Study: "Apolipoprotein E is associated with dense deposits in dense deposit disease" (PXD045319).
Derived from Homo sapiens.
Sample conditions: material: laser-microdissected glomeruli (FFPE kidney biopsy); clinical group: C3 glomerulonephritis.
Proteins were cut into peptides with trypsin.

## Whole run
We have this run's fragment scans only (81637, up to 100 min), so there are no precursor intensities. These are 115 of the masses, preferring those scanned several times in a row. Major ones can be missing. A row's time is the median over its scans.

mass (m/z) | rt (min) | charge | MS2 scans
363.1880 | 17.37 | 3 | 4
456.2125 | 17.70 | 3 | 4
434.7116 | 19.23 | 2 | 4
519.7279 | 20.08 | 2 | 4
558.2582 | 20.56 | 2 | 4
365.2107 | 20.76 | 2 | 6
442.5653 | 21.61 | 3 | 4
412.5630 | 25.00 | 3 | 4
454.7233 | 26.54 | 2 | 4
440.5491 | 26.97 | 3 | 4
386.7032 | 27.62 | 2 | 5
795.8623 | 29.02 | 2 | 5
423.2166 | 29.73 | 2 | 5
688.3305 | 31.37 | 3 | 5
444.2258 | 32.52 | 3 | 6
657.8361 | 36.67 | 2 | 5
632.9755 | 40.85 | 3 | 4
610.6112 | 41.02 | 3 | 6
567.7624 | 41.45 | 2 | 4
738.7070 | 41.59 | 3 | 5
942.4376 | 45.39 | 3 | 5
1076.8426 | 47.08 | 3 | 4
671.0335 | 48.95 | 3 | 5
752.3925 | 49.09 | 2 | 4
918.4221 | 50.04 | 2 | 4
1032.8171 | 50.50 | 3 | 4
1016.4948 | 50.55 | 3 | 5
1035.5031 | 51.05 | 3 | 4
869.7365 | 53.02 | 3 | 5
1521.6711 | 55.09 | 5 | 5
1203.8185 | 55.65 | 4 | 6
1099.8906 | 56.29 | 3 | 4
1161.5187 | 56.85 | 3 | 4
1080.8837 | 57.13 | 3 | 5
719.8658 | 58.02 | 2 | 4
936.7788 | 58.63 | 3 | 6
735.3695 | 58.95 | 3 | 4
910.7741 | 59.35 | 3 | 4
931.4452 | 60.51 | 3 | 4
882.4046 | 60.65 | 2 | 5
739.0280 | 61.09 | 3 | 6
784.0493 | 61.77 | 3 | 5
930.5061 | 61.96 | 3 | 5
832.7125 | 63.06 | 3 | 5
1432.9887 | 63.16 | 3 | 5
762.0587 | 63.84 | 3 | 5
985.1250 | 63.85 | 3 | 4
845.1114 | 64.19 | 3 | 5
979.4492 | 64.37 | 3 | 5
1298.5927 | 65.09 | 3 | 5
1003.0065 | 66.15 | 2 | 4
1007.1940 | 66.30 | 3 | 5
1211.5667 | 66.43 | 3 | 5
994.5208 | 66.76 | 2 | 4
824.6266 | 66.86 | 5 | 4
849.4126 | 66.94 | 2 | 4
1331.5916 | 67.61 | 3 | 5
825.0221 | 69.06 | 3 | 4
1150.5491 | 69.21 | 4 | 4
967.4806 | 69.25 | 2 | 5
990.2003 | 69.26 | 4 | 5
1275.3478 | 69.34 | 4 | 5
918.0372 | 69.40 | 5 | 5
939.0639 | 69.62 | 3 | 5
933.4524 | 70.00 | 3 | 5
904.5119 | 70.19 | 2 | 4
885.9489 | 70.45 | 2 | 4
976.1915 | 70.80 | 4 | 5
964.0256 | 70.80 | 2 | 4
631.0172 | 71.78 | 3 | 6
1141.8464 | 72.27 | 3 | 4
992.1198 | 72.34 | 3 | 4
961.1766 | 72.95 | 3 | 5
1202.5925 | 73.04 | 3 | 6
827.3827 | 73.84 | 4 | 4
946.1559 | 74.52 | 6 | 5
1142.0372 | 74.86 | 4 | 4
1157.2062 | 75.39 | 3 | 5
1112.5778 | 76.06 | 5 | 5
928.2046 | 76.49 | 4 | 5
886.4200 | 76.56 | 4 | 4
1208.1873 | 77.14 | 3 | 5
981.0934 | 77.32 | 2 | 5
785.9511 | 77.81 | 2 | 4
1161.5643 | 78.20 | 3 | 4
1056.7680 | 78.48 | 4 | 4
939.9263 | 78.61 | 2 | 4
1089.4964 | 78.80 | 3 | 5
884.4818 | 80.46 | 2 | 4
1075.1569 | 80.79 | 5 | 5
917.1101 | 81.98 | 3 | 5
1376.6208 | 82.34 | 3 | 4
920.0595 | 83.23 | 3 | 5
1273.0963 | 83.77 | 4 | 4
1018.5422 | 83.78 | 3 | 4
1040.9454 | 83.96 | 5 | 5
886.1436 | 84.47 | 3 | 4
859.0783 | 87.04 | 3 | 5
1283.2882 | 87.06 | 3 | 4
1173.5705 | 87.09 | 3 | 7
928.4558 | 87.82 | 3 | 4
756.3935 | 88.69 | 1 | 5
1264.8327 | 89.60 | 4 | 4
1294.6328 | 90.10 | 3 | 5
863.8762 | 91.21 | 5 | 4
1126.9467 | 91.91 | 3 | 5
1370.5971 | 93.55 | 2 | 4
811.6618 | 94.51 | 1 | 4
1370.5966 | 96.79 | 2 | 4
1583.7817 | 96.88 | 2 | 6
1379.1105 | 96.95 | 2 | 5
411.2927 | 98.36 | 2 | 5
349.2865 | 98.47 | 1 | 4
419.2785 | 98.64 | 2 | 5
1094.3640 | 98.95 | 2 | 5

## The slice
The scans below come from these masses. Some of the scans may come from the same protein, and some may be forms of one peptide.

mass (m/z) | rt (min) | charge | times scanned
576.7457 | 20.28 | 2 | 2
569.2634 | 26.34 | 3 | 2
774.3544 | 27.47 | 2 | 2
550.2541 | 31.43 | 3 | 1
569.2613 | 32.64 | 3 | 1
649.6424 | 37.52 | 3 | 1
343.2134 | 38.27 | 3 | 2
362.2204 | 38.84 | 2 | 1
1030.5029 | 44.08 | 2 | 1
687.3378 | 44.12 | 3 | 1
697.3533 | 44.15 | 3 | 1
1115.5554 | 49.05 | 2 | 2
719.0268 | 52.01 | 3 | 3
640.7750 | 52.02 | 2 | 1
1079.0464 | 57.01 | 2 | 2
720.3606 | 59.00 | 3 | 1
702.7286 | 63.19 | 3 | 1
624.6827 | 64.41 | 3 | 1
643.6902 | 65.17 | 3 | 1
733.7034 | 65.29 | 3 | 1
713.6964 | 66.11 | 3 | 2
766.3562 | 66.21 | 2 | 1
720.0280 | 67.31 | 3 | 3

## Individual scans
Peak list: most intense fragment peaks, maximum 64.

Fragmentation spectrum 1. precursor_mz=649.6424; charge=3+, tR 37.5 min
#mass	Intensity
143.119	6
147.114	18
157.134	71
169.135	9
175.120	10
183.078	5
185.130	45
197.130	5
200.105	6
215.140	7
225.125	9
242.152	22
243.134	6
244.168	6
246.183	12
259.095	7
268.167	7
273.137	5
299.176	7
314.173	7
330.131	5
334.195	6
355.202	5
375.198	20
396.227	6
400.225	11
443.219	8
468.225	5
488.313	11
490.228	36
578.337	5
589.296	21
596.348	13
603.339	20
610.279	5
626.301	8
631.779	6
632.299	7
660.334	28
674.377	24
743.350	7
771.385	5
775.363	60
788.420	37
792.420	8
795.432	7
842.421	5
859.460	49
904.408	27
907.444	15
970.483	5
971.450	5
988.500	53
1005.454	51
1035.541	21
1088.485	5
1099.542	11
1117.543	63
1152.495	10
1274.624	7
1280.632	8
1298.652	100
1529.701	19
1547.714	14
Annotated peaks: y1 (175.120) | b2-17 (225.125) | b2 (242.152) | int(PVA) (268.167) | b3 (299.176) | int(GTPV) (355.202) | y3 (375.198) | int(PVAQ) (396.227) | b4 (400.225) | y4 (490.228) | b6-18 (578.337) | y5 (589.296) | b6 (596.348) | y11-18^2+ (631.779) | y6 (660.334) | y7 (775.363) | b8 (795.432) | y8 (904.408) | y9 (1005.454) | y10-64 (1088.485) | y10 (1152.495) | y14-18 (1529.701) | y14 (1547.714)
Sequence: LQGTPVAQM(+15.99)TEDAVDAER [confident]

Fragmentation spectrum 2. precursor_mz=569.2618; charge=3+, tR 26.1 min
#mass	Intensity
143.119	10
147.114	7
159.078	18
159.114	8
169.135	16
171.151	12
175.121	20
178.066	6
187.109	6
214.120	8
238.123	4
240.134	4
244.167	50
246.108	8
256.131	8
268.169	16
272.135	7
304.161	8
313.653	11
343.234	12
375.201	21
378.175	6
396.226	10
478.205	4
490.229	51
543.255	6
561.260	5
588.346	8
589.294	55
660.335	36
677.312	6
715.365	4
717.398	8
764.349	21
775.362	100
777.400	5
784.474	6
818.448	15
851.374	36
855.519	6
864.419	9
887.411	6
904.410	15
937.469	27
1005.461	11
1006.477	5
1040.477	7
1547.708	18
Relative to scan 1, the neutral mass is about 241.14 Da lighter. Recurring here: scan 1's y3, y4, y5, y6, y7, y8, y9 and y14. Shifted by that mass: scan 1's b4 to 159.078 (b2 here).
Annotated peaks: b2 (159.078) | y1 (175.121) | b3-18 (238.123) | b3 (256.131) | int(PVA) (268.169) | y2 (304.161) | y3 (375.201) | int(PVAQ) (396.226) | y4 (490.229) | y5 (589.294) | y6 (660.335) | y7 (775.362) | y8 (904.410) | y9 (1005.461) | y14 (1547.708)
Sequence: GTPVAQM(+15.99)TEDAVDAER [fairly confident]

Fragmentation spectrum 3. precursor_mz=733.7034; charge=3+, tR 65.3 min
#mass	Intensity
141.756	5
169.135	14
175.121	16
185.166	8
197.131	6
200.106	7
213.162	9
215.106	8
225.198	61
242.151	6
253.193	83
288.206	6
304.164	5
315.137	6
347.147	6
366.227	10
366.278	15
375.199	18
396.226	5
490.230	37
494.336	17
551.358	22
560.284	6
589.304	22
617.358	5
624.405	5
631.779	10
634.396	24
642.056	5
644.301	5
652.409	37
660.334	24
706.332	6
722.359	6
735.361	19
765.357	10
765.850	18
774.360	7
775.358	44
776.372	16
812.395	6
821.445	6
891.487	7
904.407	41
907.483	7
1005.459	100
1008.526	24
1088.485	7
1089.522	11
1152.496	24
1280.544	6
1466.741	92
Relative to scan 1, this peptide measures about 252.18 Da heavier. The peaks in common include that scan's y3, y4, y5, y6, y7, y8, y9 and y10. Shifted by that mass: that scan's b2 to 494.336 (b4 here), b3 to 551.358 (b5 here), b4 to 652.409 (b6 here).
Annotated peaks: int(PV-28) (169.135) | y1 (175.121) | int(PV) (197.131) | int(AQ) (200.106) | int(VD) (215.106) | a2 (225.198) | int(LQ) (242.151) | b2 (253.193) | y2 (304.164) | b3 (366.278) | y3 (375.199) | int(PVAQ) (396.226) | y4 (490.230) | b4 (494.336) | b5 (551.358) | y5 (589.304) | y11-18^2+ (631.779) | b6-18 (634.396) | b6 (652.409) | y6 (660.334) | y14-18^2+ (765.357) | y14-17^2+ (765.850) | y14^2+ (774.360) | y7 (775.358) | y8 (904.407) | y9 (1005.459) | y10 (1152.496) | y11 (1280.544)
Sequence: (+26.02)-ILLQGTPVAQM(+15.99)TEDAVDAER [fairly confident]

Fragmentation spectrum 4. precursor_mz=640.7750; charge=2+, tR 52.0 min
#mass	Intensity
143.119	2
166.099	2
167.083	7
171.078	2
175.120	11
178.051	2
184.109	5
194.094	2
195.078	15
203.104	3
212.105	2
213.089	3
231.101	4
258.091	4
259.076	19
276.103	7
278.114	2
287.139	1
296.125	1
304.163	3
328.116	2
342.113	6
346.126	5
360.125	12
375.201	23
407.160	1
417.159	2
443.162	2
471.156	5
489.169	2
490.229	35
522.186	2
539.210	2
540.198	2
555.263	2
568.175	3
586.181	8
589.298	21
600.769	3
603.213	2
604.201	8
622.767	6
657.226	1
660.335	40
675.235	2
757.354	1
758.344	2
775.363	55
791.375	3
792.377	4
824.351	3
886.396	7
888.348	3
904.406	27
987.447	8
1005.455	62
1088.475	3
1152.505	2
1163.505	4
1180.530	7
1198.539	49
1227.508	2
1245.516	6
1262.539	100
Against scan 2, this peptide measures about 425.23 Da lighter. Recurring here: that scan's y2, y3, y4, y5, y6, y7, y8 and y9.
Annotated peaks: y1 (175.120) | int(TE-28) (203.104) | b2-64 (212.105) | int(TE-18) (213.089) | int(TE) (231.101) | b2-18 (258.091) | b2-17 (259.076) | b2 (276.103) | y2-17 (287.139) | y2 (304.163) | int(TED-18) (328.116) | int(TED) (346.126) | b3-17 (360.125) | y3 (375.201) | b4-17 (489.169) | y4 (490.229) | y5 (589.298) | b5-18 (603.213) | b5-17 (604.201) | y6 (660.335) | b6-17 (675.235) | y7-18 (757.354) | y7 (775.363) | y8-18 (886.396) | b8-18 (888.348) | y8 (904.406) | y9-18 (987.447) | y9 (1005.455)
Sequence: QM(+15.99)TEDAVDAER [confident]

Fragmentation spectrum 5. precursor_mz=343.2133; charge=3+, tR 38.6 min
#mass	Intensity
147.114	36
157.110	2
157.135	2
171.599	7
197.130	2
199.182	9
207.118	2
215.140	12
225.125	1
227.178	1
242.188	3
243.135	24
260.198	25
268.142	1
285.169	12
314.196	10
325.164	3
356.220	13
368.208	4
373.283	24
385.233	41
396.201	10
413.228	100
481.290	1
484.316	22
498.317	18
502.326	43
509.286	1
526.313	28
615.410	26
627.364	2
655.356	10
Annotated peaks: y1 (147.114) | b3^2+ (171.599) | int(LI-28) (199.182) | b4^2+ (207.118) | int(LE-28) (215.140) | int(LE-18) (225.125) | int(LI) (227.178) | y2-18 (242.188) | int(LE) (243.135) | y2 (260.198) | b2-17 (268.142) | b2 (285.169) | a3 (314.196) | b3-17 (325.164) | int(LEL) (356.220) | y3 (373.283) | a4 (385.233) | b4-17 (396.201) | b4 (413.228) | y4-18 (484.316) | a5 (498.317) | y4 (502.326) | b5-17 (509.286) | b5 (526.313) | y5 (615.410) | a6 (627.364) | b6 (655.356)
Sequence: RQGALELIK [confident]

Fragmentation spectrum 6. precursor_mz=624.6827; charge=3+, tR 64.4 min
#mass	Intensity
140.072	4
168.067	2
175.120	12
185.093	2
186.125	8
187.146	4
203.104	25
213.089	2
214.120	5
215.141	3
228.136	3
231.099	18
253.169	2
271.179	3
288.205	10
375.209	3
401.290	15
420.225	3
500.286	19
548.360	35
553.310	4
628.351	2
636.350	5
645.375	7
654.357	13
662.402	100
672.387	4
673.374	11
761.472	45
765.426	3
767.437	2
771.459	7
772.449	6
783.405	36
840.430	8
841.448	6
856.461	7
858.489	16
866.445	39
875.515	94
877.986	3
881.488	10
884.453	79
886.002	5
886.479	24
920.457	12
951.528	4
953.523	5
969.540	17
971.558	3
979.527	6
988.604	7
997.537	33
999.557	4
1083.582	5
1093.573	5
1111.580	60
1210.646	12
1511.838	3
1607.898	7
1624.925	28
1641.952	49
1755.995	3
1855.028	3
Annotated peaks: y1 (175.120) | int(NV-28) (186.125) | int(TL-28) (187.146) | a2 (203.104) | b2-18 (213.089) | int(NV) (214.120) | int(TL) (215.141) | int(LN) (228.136) | b2 (231.099) | y2-17 (271.179) | y2 (288.205) | y3 (401.290) | b4 (500.286) | y4 (548.360) | b6-18 (636.350) | y5-17 (645.375) | b6 (654.357) | y5 (662.402) | y6 (761.472) | b7 (783.405) | a8 (856.461) | y7-17 (858.489) | b8-18 (866.445) | y7 (875.515) | b8 (884.453) | y15^2+ (886.002) | a9 (969.540) | b9-18 (979.527) | y8 (988.604) | b9 (997.537) | a10 (1083.582) | b10-18 (1093.573) | b10 (1111.580) | b11 (1210.646) | y13-17 (1511.838) | y14-17 (1624.925) | y14 (1641.952)
Sequence: TELRPGETLNVNFLLR [confident]

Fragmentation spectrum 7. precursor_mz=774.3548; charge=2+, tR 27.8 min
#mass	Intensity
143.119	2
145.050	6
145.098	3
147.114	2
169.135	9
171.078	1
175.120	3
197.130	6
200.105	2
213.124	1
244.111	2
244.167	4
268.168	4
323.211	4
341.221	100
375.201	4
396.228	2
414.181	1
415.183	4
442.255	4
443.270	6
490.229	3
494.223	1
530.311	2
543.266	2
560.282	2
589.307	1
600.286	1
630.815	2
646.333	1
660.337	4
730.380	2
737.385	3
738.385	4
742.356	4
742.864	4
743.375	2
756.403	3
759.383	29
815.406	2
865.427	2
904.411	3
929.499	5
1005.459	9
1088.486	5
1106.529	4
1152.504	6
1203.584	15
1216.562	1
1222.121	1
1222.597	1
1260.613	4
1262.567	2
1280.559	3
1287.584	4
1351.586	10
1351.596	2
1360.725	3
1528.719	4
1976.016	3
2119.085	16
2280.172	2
Compared with scan 2, the neutral mass is about 158.07 Da lighter. The peaks in common include scan 2's y1, y3, y4, y5, y6, y8 and y9.
Annotated peaks: a2 (169.135) | y1 (175.120) | b2 (197.130) | b3 (268.168) | y3 (375.201) | b4 (396.228) | y4 (490.229) | y9-18^2+ (494.223) | b5 (543.266) | y5 (589.307) | y6 (660.337) | precursor-64^2+ (742.356) | precursor-64^2+ isotope (742.864) | y8 (904.411) | y9 (1005.459) | y10 (1152.504) | y11-64 (1216.562) | y11 (1280.559) | y12-64 (1287.584) | y12 (1351.586)
Sequence: PVAQM(+15.99)TEDAVDAER [confident]

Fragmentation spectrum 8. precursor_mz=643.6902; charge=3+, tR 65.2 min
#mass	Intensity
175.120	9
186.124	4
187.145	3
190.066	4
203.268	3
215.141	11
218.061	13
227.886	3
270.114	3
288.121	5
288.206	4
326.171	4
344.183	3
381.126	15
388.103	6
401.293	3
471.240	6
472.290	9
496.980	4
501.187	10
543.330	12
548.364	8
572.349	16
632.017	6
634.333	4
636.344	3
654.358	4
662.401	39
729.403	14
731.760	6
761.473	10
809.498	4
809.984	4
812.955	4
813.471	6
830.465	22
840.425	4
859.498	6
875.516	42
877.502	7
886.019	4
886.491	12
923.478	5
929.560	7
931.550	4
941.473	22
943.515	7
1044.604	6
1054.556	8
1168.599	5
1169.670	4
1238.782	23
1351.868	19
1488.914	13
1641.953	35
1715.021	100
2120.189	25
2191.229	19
Relative to scan 6, the neutral mass is about 57.02 Da heavier. Recurring here: scan 6's y1, y2, y3, y4, y5, y6, y7 and y14. Moved by the same mass: that scan's b2 to 288.121, b7 to 840.425, b8 to 941.473, b9 to 1054.556, b10 to 1168.599.
Annotated peaks: y1 (175.120) | b2 (288.121) | y2 (288.206) | int(ETL-18) (326.171) | int(ETL) (344.183) | y3 (401.293) | b8^2+ (471.240) | y4 (548.364) | b11^2+ (634.333) | b5-18 (636.344) | b5 (654.358) | y5 (662.401) | y6 (761.473) | y14-17^2+ (812.955) | b7 (840.425) | y7 (875.516) | b8 (941.473) | b9 (1054.556) | b10 (1168.599) | y14 (1641.953)
Sequence: (+57.02)-TELRPGETLNVNFLLR [tentative] or TELRPGE(+57.02)TLNVNFLLR [doubtful] or TE(+57.02)LRPGETLNVNFLLR [doubtful]
Too few site-determining ions to place the modification firmly.

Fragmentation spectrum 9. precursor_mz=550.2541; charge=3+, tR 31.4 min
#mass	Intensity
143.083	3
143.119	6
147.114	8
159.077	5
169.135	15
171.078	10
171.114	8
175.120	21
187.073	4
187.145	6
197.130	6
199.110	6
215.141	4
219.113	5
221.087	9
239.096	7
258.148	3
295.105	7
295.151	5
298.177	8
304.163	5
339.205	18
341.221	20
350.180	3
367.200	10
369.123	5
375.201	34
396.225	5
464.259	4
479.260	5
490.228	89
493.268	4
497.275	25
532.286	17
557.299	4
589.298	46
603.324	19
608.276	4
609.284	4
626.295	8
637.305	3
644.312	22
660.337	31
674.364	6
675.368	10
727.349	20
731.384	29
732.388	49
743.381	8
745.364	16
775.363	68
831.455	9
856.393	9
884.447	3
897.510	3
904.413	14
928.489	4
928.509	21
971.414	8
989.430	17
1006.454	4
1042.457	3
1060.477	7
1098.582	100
Relative to scan 2, this peptide measures about 57.02 Da lighter. Recurring here: scan 2's y1, y2, y3, y4, y5, y6, y7 and y8. Moved by the same mass: scan 2's b3 to 199.110 (b2 here).
Annotated peaks: int(DA-28) (159.077) | int(PV-28) (169.135) | a2 (171.114) | y1 (175.120) | int(DA) (187.073) | int(PV) (197.130) | b2 (199.110) | y5^2+ (295.151) | b3 (298.177) | y2 (304.163) | y3 (375.201) | int(PVAQ) (396.225) | b5-18 (479.260) | y4 (490.228) | b5 (497.275) | y5 (589.298) | b6-18 (626.295) | b6 (644.312) | y6 (660.337) | b7-18 (727.349) | b7 (745.364) | y7 (775.363) | b8-18 (856.393) | y8 (904.413) | b9-18 (971.414) | b9 (989.430) | b10-18 (1042.457) | b10 (1060.477)
Sequence: TPVAQM(+15.99)TEDAVDAER [confident]

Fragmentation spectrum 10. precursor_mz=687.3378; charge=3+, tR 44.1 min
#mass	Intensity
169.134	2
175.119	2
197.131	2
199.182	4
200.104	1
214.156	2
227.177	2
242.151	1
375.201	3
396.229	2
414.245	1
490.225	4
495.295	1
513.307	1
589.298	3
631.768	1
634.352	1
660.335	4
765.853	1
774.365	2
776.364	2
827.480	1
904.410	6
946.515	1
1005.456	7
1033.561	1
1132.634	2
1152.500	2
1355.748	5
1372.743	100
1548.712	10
Compared with scan 1, the neutral mass is about 113.09 Da heavier. The peaks in common include that scan's y1, y3, y4, y5, y6, y8, y9 and y10. Shifted by that mass: that scan's b4 to 513.307 (b5 here).
Annotated peaks: y1 (175.119) | a2 (199.182) | b2 (227.177) | y3 (375.201) | int(PVAQ) (396.229) | y4 (490.225) | b5-18 (495.295) | b5 (513.307) | y5 (589.298) | y11-18^2+ (631.768) | y6 (660.335) | y14-17^2+ (765.853) | y14^2+ (774.365) | y8 (904.410) | y9 (1005.456) | y10 (1152.500)
Sequence: LLQGTPVAQM(+15.99)TEDAVDAER [fairly confident] or LLQGTP(+15.99)VAQMTEDAVDAER [doubtful]
Too few site-determining ions to place the modification firmly.

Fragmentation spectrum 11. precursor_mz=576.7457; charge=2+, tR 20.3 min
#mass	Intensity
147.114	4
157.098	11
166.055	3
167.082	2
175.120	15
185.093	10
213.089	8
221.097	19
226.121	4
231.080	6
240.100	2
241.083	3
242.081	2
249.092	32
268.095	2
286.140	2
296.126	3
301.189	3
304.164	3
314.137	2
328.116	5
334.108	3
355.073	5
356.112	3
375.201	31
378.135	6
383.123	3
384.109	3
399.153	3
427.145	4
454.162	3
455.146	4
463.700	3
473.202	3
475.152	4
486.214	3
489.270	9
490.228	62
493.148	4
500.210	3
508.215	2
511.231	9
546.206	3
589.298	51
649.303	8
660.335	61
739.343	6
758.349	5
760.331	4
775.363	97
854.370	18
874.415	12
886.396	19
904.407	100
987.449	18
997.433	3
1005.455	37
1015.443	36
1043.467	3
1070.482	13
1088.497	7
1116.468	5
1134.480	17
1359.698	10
Compared with scan 4, the neutral mass is about 128.06 Da lighter. The peaks in common include that scan's y2, y3, y4, y5, y6, y7, y8 and y9.
Annotated peaks: y1 (175.120) | b2-64 (185.093) | a2 (221.097) | b2-18 (231.080) | b2 (249.092) | int(DAV) (286.140) | y2 (304.164) | b3-64 (314.137) | y3 (375.201) | b3 (378.135) | y4-17 (473.202) | b4-18 (475.152) | y4 (490.228) | y5 (589.298) | y6 (660.335) | y7 (775.363) | y8-18 (886.396) | y8 (904.407) | y9-18 (987.449) | y9 (1005.455)
Sequence: M(+15.99)TEDAVDAER [confident]

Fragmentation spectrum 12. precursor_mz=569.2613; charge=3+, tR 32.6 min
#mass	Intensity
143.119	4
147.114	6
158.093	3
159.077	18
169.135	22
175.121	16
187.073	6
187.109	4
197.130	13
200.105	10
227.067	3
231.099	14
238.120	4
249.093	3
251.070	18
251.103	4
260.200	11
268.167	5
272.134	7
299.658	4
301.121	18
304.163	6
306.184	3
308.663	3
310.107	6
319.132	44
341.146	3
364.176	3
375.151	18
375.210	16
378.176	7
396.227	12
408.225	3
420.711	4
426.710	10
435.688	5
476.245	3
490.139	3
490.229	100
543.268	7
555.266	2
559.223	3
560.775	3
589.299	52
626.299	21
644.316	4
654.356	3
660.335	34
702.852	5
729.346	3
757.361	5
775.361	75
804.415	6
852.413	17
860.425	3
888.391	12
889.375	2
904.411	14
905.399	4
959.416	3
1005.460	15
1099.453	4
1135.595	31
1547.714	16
The same precursor as scan 2, but 7 min later. Recurring here: scan 2's y2, y4, y5, y6, y7, y8, y9 and y14.
Annotated peaks: y1-17 (158.093) | b2 (159.077) | int(PV-28) (169.135) | y1 (175.121) | int(DA) (187.073) | int(PV) (197.130) | int(AQ) (200.105) | int(TE) (231.099) | b3-18 (238.120) | int(M(+15.99)T) (249.093) | int(PVA) (268.167) | y2 (304.163) | int(PVAQ) (396.227) | b5-18 (408.225) | y4 (490.229) | int(PVAQM(+15.99)) (543.268) | y5 (589.299) | int(PVAQM(+15.99)T) (644.316) | y6 (660.335) | y7-18 (757.361) | y7 (775.361) | y8 (904.411) | y9 (1005.460) | y14 (1547.714)
Sequence: GTPVAQM(+15.99)TEDAVDAER [confident]

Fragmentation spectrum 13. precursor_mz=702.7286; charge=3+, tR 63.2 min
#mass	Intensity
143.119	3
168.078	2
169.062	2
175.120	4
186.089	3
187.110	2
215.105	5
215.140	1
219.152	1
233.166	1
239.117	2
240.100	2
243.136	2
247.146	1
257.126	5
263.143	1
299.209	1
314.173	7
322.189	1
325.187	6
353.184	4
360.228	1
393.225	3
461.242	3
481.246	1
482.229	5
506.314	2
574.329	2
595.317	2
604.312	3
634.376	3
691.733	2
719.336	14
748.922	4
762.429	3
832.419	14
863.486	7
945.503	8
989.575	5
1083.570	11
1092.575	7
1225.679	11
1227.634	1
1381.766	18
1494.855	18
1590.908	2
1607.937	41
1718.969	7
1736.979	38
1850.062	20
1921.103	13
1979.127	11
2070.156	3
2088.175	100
Annotated peaks: imm(K(ac)) (143.119) | b2-18 (168.078) | b2-17 (169.062) | y1 (175.120) | b2 (186.089) | int(LE-28) (215.140) | b3-18 (239.117) | b3-17 (240.100) | int(LE) (243.136) | b3 (257.126) | int(KK(+42.01)) (299.209) | int(ALE) (314.173) | y2 (322.189) | b4-17 (353.184) | y3 (393.225) | b5-18 (481.246) | b5-17 (482.229) | y4 (506.314) | b6-17 (595.317) | y5 (634.376) | y6 (762.429) | y7 (863.486) | y17^2+ (989.575) | y9 (1083.570) | y11 (1381.766) | y12 (1494.855) | y13-17 (1590.908) | y13 (1607.937) | y14-18 (1718.969) | y14 (1736.979) | y15 (1850.062) | y16 (1921.103)
Sequence: QGALELIKK(+42.01)GYTQQLAFR [tentative] or QGALELIK(+42.01)KGYTQQLAFR [tentative]
Too few site-determining ions to place the modification firmly.

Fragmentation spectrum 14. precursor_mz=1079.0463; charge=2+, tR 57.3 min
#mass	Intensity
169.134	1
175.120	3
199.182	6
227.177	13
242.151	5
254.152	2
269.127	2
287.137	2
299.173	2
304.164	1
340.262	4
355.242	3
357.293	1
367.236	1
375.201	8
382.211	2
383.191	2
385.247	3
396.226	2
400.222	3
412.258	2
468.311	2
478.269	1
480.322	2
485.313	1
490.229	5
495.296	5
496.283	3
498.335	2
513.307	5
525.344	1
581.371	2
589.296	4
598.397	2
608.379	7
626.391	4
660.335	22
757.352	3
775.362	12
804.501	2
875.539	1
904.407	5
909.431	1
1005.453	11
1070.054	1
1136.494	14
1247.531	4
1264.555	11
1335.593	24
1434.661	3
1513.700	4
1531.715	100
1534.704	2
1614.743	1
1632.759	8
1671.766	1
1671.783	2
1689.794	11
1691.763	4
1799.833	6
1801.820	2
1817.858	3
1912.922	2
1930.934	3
Against scan 3, this peptide measures about 42.01 Da lighter. Shared peaks include that scan's y2, y3, y4, y5, y6, y7, y8 and y9.
Annotated peaks: y1 (175.120) | a2 (199.182) | b2 (227.177) | int(LQ) (242.151) | y2-17 (287.137) | int(LQG) (299.173) | y2 (304.164) | b3 (340.262) | y3 (375.201) | int(PVAQ) (396.226) | int(LQGT) (400.222) | int(LLQG) (412.258) | y4 (490.229) | b5 (525.344) | y5 (589.296) | a6 (598.397) | b6-18 (608.379) | b6 (626.391) | y6 (660.335) | y7-18 (757.352) | y7 (775.362) | b8-18 (804.501) | b9-18 (875.539) | y8 (904.407) | y17^2+ (909.431) | y9 (1005.453) | precursor-18^2+ (1070.054) | y10 (1136.494) | y11-17 (1247.531) | y11 (1264.555) | y12 (1335.593) | y13 (1434.661) | y14-18 (1513.700) | y14 (1531.715) | y15-18 (1614.743) | y15 (1632.759) | y16-18 (1671.766) | y16 (1689.794) | y17-18 (1799.833) | y17 (1817.858) | y18-18 (1912.922) | y18 (1930.934)
Sequence: ILLQGTPVAQMTEDAVDAER [confident]

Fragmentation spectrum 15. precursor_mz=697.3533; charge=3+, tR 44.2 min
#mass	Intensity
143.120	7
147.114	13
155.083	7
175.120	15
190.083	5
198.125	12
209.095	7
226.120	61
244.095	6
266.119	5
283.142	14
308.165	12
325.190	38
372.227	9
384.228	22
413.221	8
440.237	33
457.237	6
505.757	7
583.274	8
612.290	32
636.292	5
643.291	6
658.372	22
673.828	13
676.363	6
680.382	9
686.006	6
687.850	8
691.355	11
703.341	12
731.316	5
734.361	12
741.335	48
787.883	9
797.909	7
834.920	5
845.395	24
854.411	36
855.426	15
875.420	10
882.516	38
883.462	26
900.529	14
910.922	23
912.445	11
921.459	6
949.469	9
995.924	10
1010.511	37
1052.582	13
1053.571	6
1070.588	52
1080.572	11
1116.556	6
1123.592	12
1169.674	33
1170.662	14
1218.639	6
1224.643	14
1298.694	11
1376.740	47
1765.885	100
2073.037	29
Annotated peaks: int(PG) (155.083) | y1 (175.120) | a2 (198.125) | b2-17 (209.095) | b2 (226.120) | int(PGQ) (283.142) | b3-17 (308.165) | b3 (325.190) | y4 (440.237) | y9^2+ (505.757) | y6 (612.290) | int(PGQQMT) (643.291) | precursor-18^3+ (691.355) | y7 (741.335) | y15^2+ (834.920) | y8 (854.411) | b9-18 (949.469) | y9 (1010.511) | b10 (1080.572) | y10 (1123.592) | b11-18 (1218.639) | y11 (1224.643) | y16 (1765.885)
Sequence: QPVPGQQMTLK(+27.99)IEGDHGAR [fairly confident]

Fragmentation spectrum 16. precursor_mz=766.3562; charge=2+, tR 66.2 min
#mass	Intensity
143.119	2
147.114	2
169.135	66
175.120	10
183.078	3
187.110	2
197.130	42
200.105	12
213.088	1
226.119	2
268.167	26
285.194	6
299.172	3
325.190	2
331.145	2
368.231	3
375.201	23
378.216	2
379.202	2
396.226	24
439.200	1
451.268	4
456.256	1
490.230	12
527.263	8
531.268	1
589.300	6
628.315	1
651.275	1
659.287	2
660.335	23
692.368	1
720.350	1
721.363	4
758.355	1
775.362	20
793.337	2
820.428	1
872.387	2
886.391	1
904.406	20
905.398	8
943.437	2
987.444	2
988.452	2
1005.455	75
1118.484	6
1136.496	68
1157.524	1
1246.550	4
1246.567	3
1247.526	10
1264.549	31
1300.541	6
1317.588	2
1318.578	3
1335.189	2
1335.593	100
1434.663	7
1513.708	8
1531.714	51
Compared with scan 7, this peptide measures about 16.00 Da lighter. The peaks in common include that scan's b4, y1, y3, y4, y5, y6, y8 and y9. Moved by the same mass: that scan's b5 to 527.263, y10 to 1136.496, y11 to 1264.549, y12 to 1335.593.
Annotated peaks: a2 (169.135) | y1 (175.120) | b2 (197.130) | int(AQ) (200.105) | b3 (268.167) | int(VAQ) (299.172) | int(AQM) (331.145) | a4 (368.231) | y3 (375.201) | b4-18 (378.216) | b4-17 (379.202) | b4 (396.226) | y4 (490.230) | b5 (527.263) | y5 (589.300) | b6 (628.315) | y6 (660.335) | y7 (775.362) | b8 (872.387) | y8-18 (886.391) | y8 (904.406) | y9-18 (987.444) | y9 (1005.455) | y10-18 (1118.484) | y10 (1136.496) | b11 (1157.524) | y11-18 (1246.550) | y11-17 (1247.526) | y11 (1264.549) | y12-18 (1317.588) | y12-17 (1318.578) | y12 (1335.593) | y13 (1434.663) | precursor (1531.714)
Sequence: PVAQMTEDAVDAER [confident]

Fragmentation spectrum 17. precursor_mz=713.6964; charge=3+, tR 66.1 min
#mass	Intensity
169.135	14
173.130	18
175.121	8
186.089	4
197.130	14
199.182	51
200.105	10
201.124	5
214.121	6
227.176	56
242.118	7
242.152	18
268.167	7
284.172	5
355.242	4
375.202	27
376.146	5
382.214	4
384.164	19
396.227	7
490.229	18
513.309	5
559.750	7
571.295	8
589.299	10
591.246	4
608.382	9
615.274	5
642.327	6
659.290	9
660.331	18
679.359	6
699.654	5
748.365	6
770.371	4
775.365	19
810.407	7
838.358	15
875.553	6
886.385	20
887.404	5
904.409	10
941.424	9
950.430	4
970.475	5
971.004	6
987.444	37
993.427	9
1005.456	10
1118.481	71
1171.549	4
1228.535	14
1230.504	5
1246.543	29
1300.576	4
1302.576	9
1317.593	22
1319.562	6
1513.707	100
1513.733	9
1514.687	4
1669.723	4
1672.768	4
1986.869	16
Annotated peaks: -
Sequence: no confident match

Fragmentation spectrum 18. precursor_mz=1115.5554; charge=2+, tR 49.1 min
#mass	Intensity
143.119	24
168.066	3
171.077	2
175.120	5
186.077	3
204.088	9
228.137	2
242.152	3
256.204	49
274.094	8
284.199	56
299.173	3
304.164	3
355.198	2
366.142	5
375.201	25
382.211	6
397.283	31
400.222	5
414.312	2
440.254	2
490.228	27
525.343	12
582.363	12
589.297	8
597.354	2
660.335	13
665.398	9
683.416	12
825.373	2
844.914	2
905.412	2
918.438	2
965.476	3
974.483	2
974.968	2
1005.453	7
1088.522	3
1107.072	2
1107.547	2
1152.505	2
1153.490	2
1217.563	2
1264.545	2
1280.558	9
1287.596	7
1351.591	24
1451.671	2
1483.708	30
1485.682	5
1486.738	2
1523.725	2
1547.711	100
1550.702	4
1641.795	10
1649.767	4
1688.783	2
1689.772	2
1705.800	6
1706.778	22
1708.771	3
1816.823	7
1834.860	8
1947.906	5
Against scan 3, this peptide measures about 31.01 Da heavier. Shared peaks include that scan's y1, y2, y3, y4, y5, y6, y9 and y11. Moved by the same mass: that scan's b2 to 284.199, b3 to 397.283, b4 to 525.343, b5 to 582.363, b6 to 683.416.
Annotated peaks: a1 (143.119) | y1 (175.120) | int(LQ) (242.152) | a2 (256.204) | b2 (284.199) | int(LQG) (299.173) | y2 (304.164) | int(GTPV) (355.198) | y3 (375.201) | b3 (397.283) | int(LQGT) (400.222) | y4 (490.228) | b4 (525.343) | b5 (582.363) | y5 (589.297) | y6 (660.335) | b6-18 (665.398) | b6 (683.416) | y9 (1005.453) | y11 (1280.558) | y12-64 (1287.596) | y12 (1351.591) | y14-64 (1483.708) | y14 (1547.711) | y17-17 (1816.823)
Sequence: (+57.02)-ILLQGTPVAQM(+15.99)TEDAVDAER [leaning]

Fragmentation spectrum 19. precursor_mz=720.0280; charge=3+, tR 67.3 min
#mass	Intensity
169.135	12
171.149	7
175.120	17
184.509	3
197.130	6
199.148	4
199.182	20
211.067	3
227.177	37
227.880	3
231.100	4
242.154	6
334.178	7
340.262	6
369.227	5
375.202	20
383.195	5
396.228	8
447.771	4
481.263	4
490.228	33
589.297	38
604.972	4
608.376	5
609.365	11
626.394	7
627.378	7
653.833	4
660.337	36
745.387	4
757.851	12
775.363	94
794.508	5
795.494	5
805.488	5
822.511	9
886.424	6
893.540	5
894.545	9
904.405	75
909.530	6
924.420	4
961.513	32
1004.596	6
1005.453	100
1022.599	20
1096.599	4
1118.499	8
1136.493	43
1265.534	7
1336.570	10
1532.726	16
Relative to scan 14, this peptide measures about 0.98 Da heavier. The peaks in common include that scan's y3, y4, y5, y6, y7, y8, y9 and y10. Shifted by that mass: scan 14's y11 to 1265.534, y12 to 1336.570.
Annotated peaks: int(PV-28) (169.135) | y1 (175.120) | int(PV) (197.130) | a2 (199.182) | b2 (227.177) | int(TE) (231.100) | b3 (340.262) | y3 (375.202) | y4 (490.228) | y5 (589.297) | b6-18 (608.376) | b6-17 (609.365) | b6 (626.394) | y6 (660.337) | y14-18^2+ (757.851) | y7 (775.363) | b8-17 (805.488) | b8 (822.511) | b9 (893.540) | y8 (904.405) | y9 (1005.453) | b10 (1022.599) | y10 (1136.493) | y11 (1265.534) | y12 (1336.570)
Sequence: ILLQGTPVAQ(+0.98)MTEDAVDAER [confident]

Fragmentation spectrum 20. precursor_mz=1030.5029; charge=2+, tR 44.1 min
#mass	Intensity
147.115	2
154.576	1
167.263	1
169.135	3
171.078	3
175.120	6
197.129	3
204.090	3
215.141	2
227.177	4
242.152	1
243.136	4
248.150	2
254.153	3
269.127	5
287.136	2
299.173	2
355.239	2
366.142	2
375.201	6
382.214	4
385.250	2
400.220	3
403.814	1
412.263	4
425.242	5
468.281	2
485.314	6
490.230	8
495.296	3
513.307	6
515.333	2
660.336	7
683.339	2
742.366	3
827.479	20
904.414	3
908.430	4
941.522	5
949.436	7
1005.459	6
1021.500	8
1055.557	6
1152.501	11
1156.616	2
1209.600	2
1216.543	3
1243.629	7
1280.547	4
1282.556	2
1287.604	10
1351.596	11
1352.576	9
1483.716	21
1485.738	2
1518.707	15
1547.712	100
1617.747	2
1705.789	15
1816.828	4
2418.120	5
The same neutral mass as scan 10, in a different charge state and at about the same time. Recurring here: scan 10's b5, y1, y3, y4, y6, y8, y9 and y10.
Annotated peaks: int(PV-28) (169.135) | y1 (175.120) | int(PV) (197.129) | b2 (227.177) | int(LQ) (242.152) | y2-17 (287.136) | int(LQG) (299.173) | b3 (355.239) | y3 (375.201) | int(LQGT) (400.220) | b4 (412.263) | a5 (485.314) | y4 (490.230) | b5-18 (495.296) | b5 (513.307) | y6 (660.336) | y8 (904.414) | y17-18^2+ (908.430) | y9 (1005.459) | precursor-18^2+ (1021.500) | b10 (1055.557) | y10 (1152.501) | b11 (1156.616) | y11 (1280.547) | y12 (1351.596) | y14-64 (1483.716) | y14 (1547.712) | y16 (1705.789) | y17-17 (1816.828)
Sequence: LLQGTPVAQM(+15.99)TEDAVDAER [confident]

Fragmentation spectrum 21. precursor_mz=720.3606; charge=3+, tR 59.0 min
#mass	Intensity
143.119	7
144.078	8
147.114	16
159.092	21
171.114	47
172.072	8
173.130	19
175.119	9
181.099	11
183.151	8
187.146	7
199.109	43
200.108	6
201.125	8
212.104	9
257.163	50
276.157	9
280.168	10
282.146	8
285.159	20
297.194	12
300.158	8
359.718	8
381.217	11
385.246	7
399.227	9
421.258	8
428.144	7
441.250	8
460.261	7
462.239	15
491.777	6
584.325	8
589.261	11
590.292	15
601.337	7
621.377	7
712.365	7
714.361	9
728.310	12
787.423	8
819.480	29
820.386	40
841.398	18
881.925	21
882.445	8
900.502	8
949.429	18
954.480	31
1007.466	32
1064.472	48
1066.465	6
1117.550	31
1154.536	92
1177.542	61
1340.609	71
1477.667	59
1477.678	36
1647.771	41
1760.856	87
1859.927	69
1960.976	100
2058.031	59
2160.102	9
Annotated peaks: y1 (147.114) | imm(W) (159.092) | a2 (171.114) | int(TV-28) (173.130) | b2-18 (181.099) | b2 (199.109) | int(TV) (201.125) | y2 (276.157) | b3-18 (282.146) | b3 (300.158) | b4-18 (381.217) | int(TVIA) (385.246) | b4 (399.227) | int(IAVH) (421.258) | y3 (462.239) | b9^2+ (491.777) | y4 (590.292) | precursor-18^3+ (714.361) | b8 (819.480) | y6 (820.386) | y7 (949.429) | y8 (1064.472) | y9 (1177.542) | y10 (1340.609) | y11 (1477.667) | y13 (1647.771) | y14 (1760.856) | y15 (1859.927) | y16 (1960.976) | y17 (2058.031)
Sequence: TPTVIAVHYLDETEQWEK [confident]

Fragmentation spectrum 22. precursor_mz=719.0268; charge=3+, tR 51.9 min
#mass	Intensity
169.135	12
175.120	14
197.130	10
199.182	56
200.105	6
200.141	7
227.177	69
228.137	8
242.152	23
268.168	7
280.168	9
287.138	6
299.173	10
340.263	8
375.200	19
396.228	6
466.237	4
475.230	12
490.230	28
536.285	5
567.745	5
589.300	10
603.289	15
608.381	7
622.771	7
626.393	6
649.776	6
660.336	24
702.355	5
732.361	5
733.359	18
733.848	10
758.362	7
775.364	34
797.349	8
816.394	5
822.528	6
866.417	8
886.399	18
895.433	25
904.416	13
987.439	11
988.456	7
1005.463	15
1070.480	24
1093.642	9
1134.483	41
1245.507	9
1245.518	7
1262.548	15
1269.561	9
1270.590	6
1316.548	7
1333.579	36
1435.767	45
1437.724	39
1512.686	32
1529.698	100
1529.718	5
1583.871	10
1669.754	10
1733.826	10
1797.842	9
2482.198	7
Annotated peaks: -
Sequence: unidentified

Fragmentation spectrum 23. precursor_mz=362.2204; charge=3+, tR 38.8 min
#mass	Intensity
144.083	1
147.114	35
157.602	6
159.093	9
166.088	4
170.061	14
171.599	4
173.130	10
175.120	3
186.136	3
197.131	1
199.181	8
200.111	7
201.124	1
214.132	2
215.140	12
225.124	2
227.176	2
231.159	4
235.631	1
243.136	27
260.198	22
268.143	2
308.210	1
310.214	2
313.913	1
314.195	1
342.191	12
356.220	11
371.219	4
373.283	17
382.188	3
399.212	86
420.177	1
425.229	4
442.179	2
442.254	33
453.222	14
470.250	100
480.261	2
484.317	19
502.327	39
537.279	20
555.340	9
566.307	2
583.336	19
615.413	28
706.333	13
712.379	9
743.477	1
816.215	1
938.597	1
Relative to scan 5, the neutral mass is about 57.02 Da heavier. Shared peaks include that scan's y1, y2, y3, y4 and y5. Shifted by that mass, divided by the ion's charge: that scan's b2 to 342.191, b3^2+ to 200.111, b4 to 470.250, b4^2+ to 235.631, b5 to 583.336.
Annotated peaks: y1 (147.114) | b2^2+ (171.599) | a1 (186.136) | int(LI-28) (199.181) | b3^2+ (200.111) | b1 (214.132) | int(LE-28) (215.140) | int(LE-18) (225.124) | int(LI) (227.176) | b4^2+ (235.631) | int(LE) (243.136) | y2 (260.198) | y5^2+ (308.210) | a2 (314.195) | b2 (342.191) | precursor-18^3+ (356.220) | a3 (371.219) | y3 (373.283) | b3-17 (382.188) | b3 (399.212) | a4 (442.254) | b4-17 (453.222) | b4 (470.250) | y4-18 (484.317) | y4 (502.327) | a5 (555.340) | b5-17 (566.307) | b5 (583.336) | y5 (615.413) | b6 (712.379) | y7 (743.477)
Sequence: (+57.02)-RQGALELIK [fairly confident]

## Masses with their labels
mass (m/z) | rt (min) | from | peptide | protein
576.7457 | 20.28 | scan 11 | M(+15.99)TEDAVDAER | C3
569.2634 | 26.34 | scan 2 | GTPVAQM(+15.99)TEDAVDAER | C3
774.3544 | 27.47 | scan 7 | PVAQM(+15.99)TEDAVDAER | C3
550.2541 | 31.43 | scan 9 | TPVAQM(+15.99)TEDAVDAER | C3
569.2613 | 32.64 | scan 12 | GTPVAQM(+15.99)TEDAVDAER | C3
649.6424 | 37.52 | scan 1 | LQGTPVAQM(+15.99)TEDAVDAER | C3
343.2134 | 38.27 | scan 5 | RQGALELIK | C3
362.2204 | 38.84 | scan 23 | (+57.02)-RQGALELIK | C3
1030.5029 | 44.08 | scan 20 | LLQGTPVAQM(+15.99)TEDAVDAER | C3
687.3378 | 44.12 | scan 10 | LLQGTPVAQM(+15.99)TEDAVDAER (site uncertain) | C3
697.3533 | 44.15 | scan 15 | QPVPGQQMTLK(+27.99)IEGDHGAR | C3
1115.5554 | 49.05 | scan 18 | (+57.02)-ILLQGTPVAQM(+15.99)TEDAVDAER (uncertain) | C3, if the peptide is right
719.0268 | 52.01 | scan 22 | unknown | -
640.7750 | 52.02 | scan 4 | QM(+15.99)TEDAVDAER | C3
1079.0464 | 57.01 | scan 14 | ILLQGTPVAQMTEDAVDAER | C3
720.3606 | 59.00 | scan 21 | TPTVIAVHYLDETEQWEK | C3
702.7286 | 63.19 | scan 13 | QGALELIKK(+42.01)GYTQQLAFR (site uncertain) | C3
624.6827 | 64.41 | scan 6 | TELRPGETLNVNFLLR | C3
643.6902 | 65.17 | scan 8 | (+57.02)-TELRPGETLNVNFLLR (uncertain) | C3, if the peptide is right
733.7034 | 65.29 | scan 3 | (+26.02)-ILLQGTPVAQM(+15.99)TEDAVDAER | C3
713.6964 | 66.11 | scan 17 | unknown | -
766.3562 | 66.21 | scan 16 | PVAQMTEDAVDAER | C3
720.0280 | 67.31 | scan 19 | ILLQGTPVAQ(+0.98)MTEDAVDAER | C3

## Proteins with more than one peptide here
- Scans 1, 2, 3, 4, 5, 6, 7, 9, 10, 11, 12, 13, 14, 15, 16, 19, 20, 21 and 23: 13 peptides of Complement C3 (C3, P01024). These scans cover residues 463-478, 574-592, 980-999, 1019-1036 and 1042-1060 of its 1663 residues. Scans 8 and 18 may belong here too.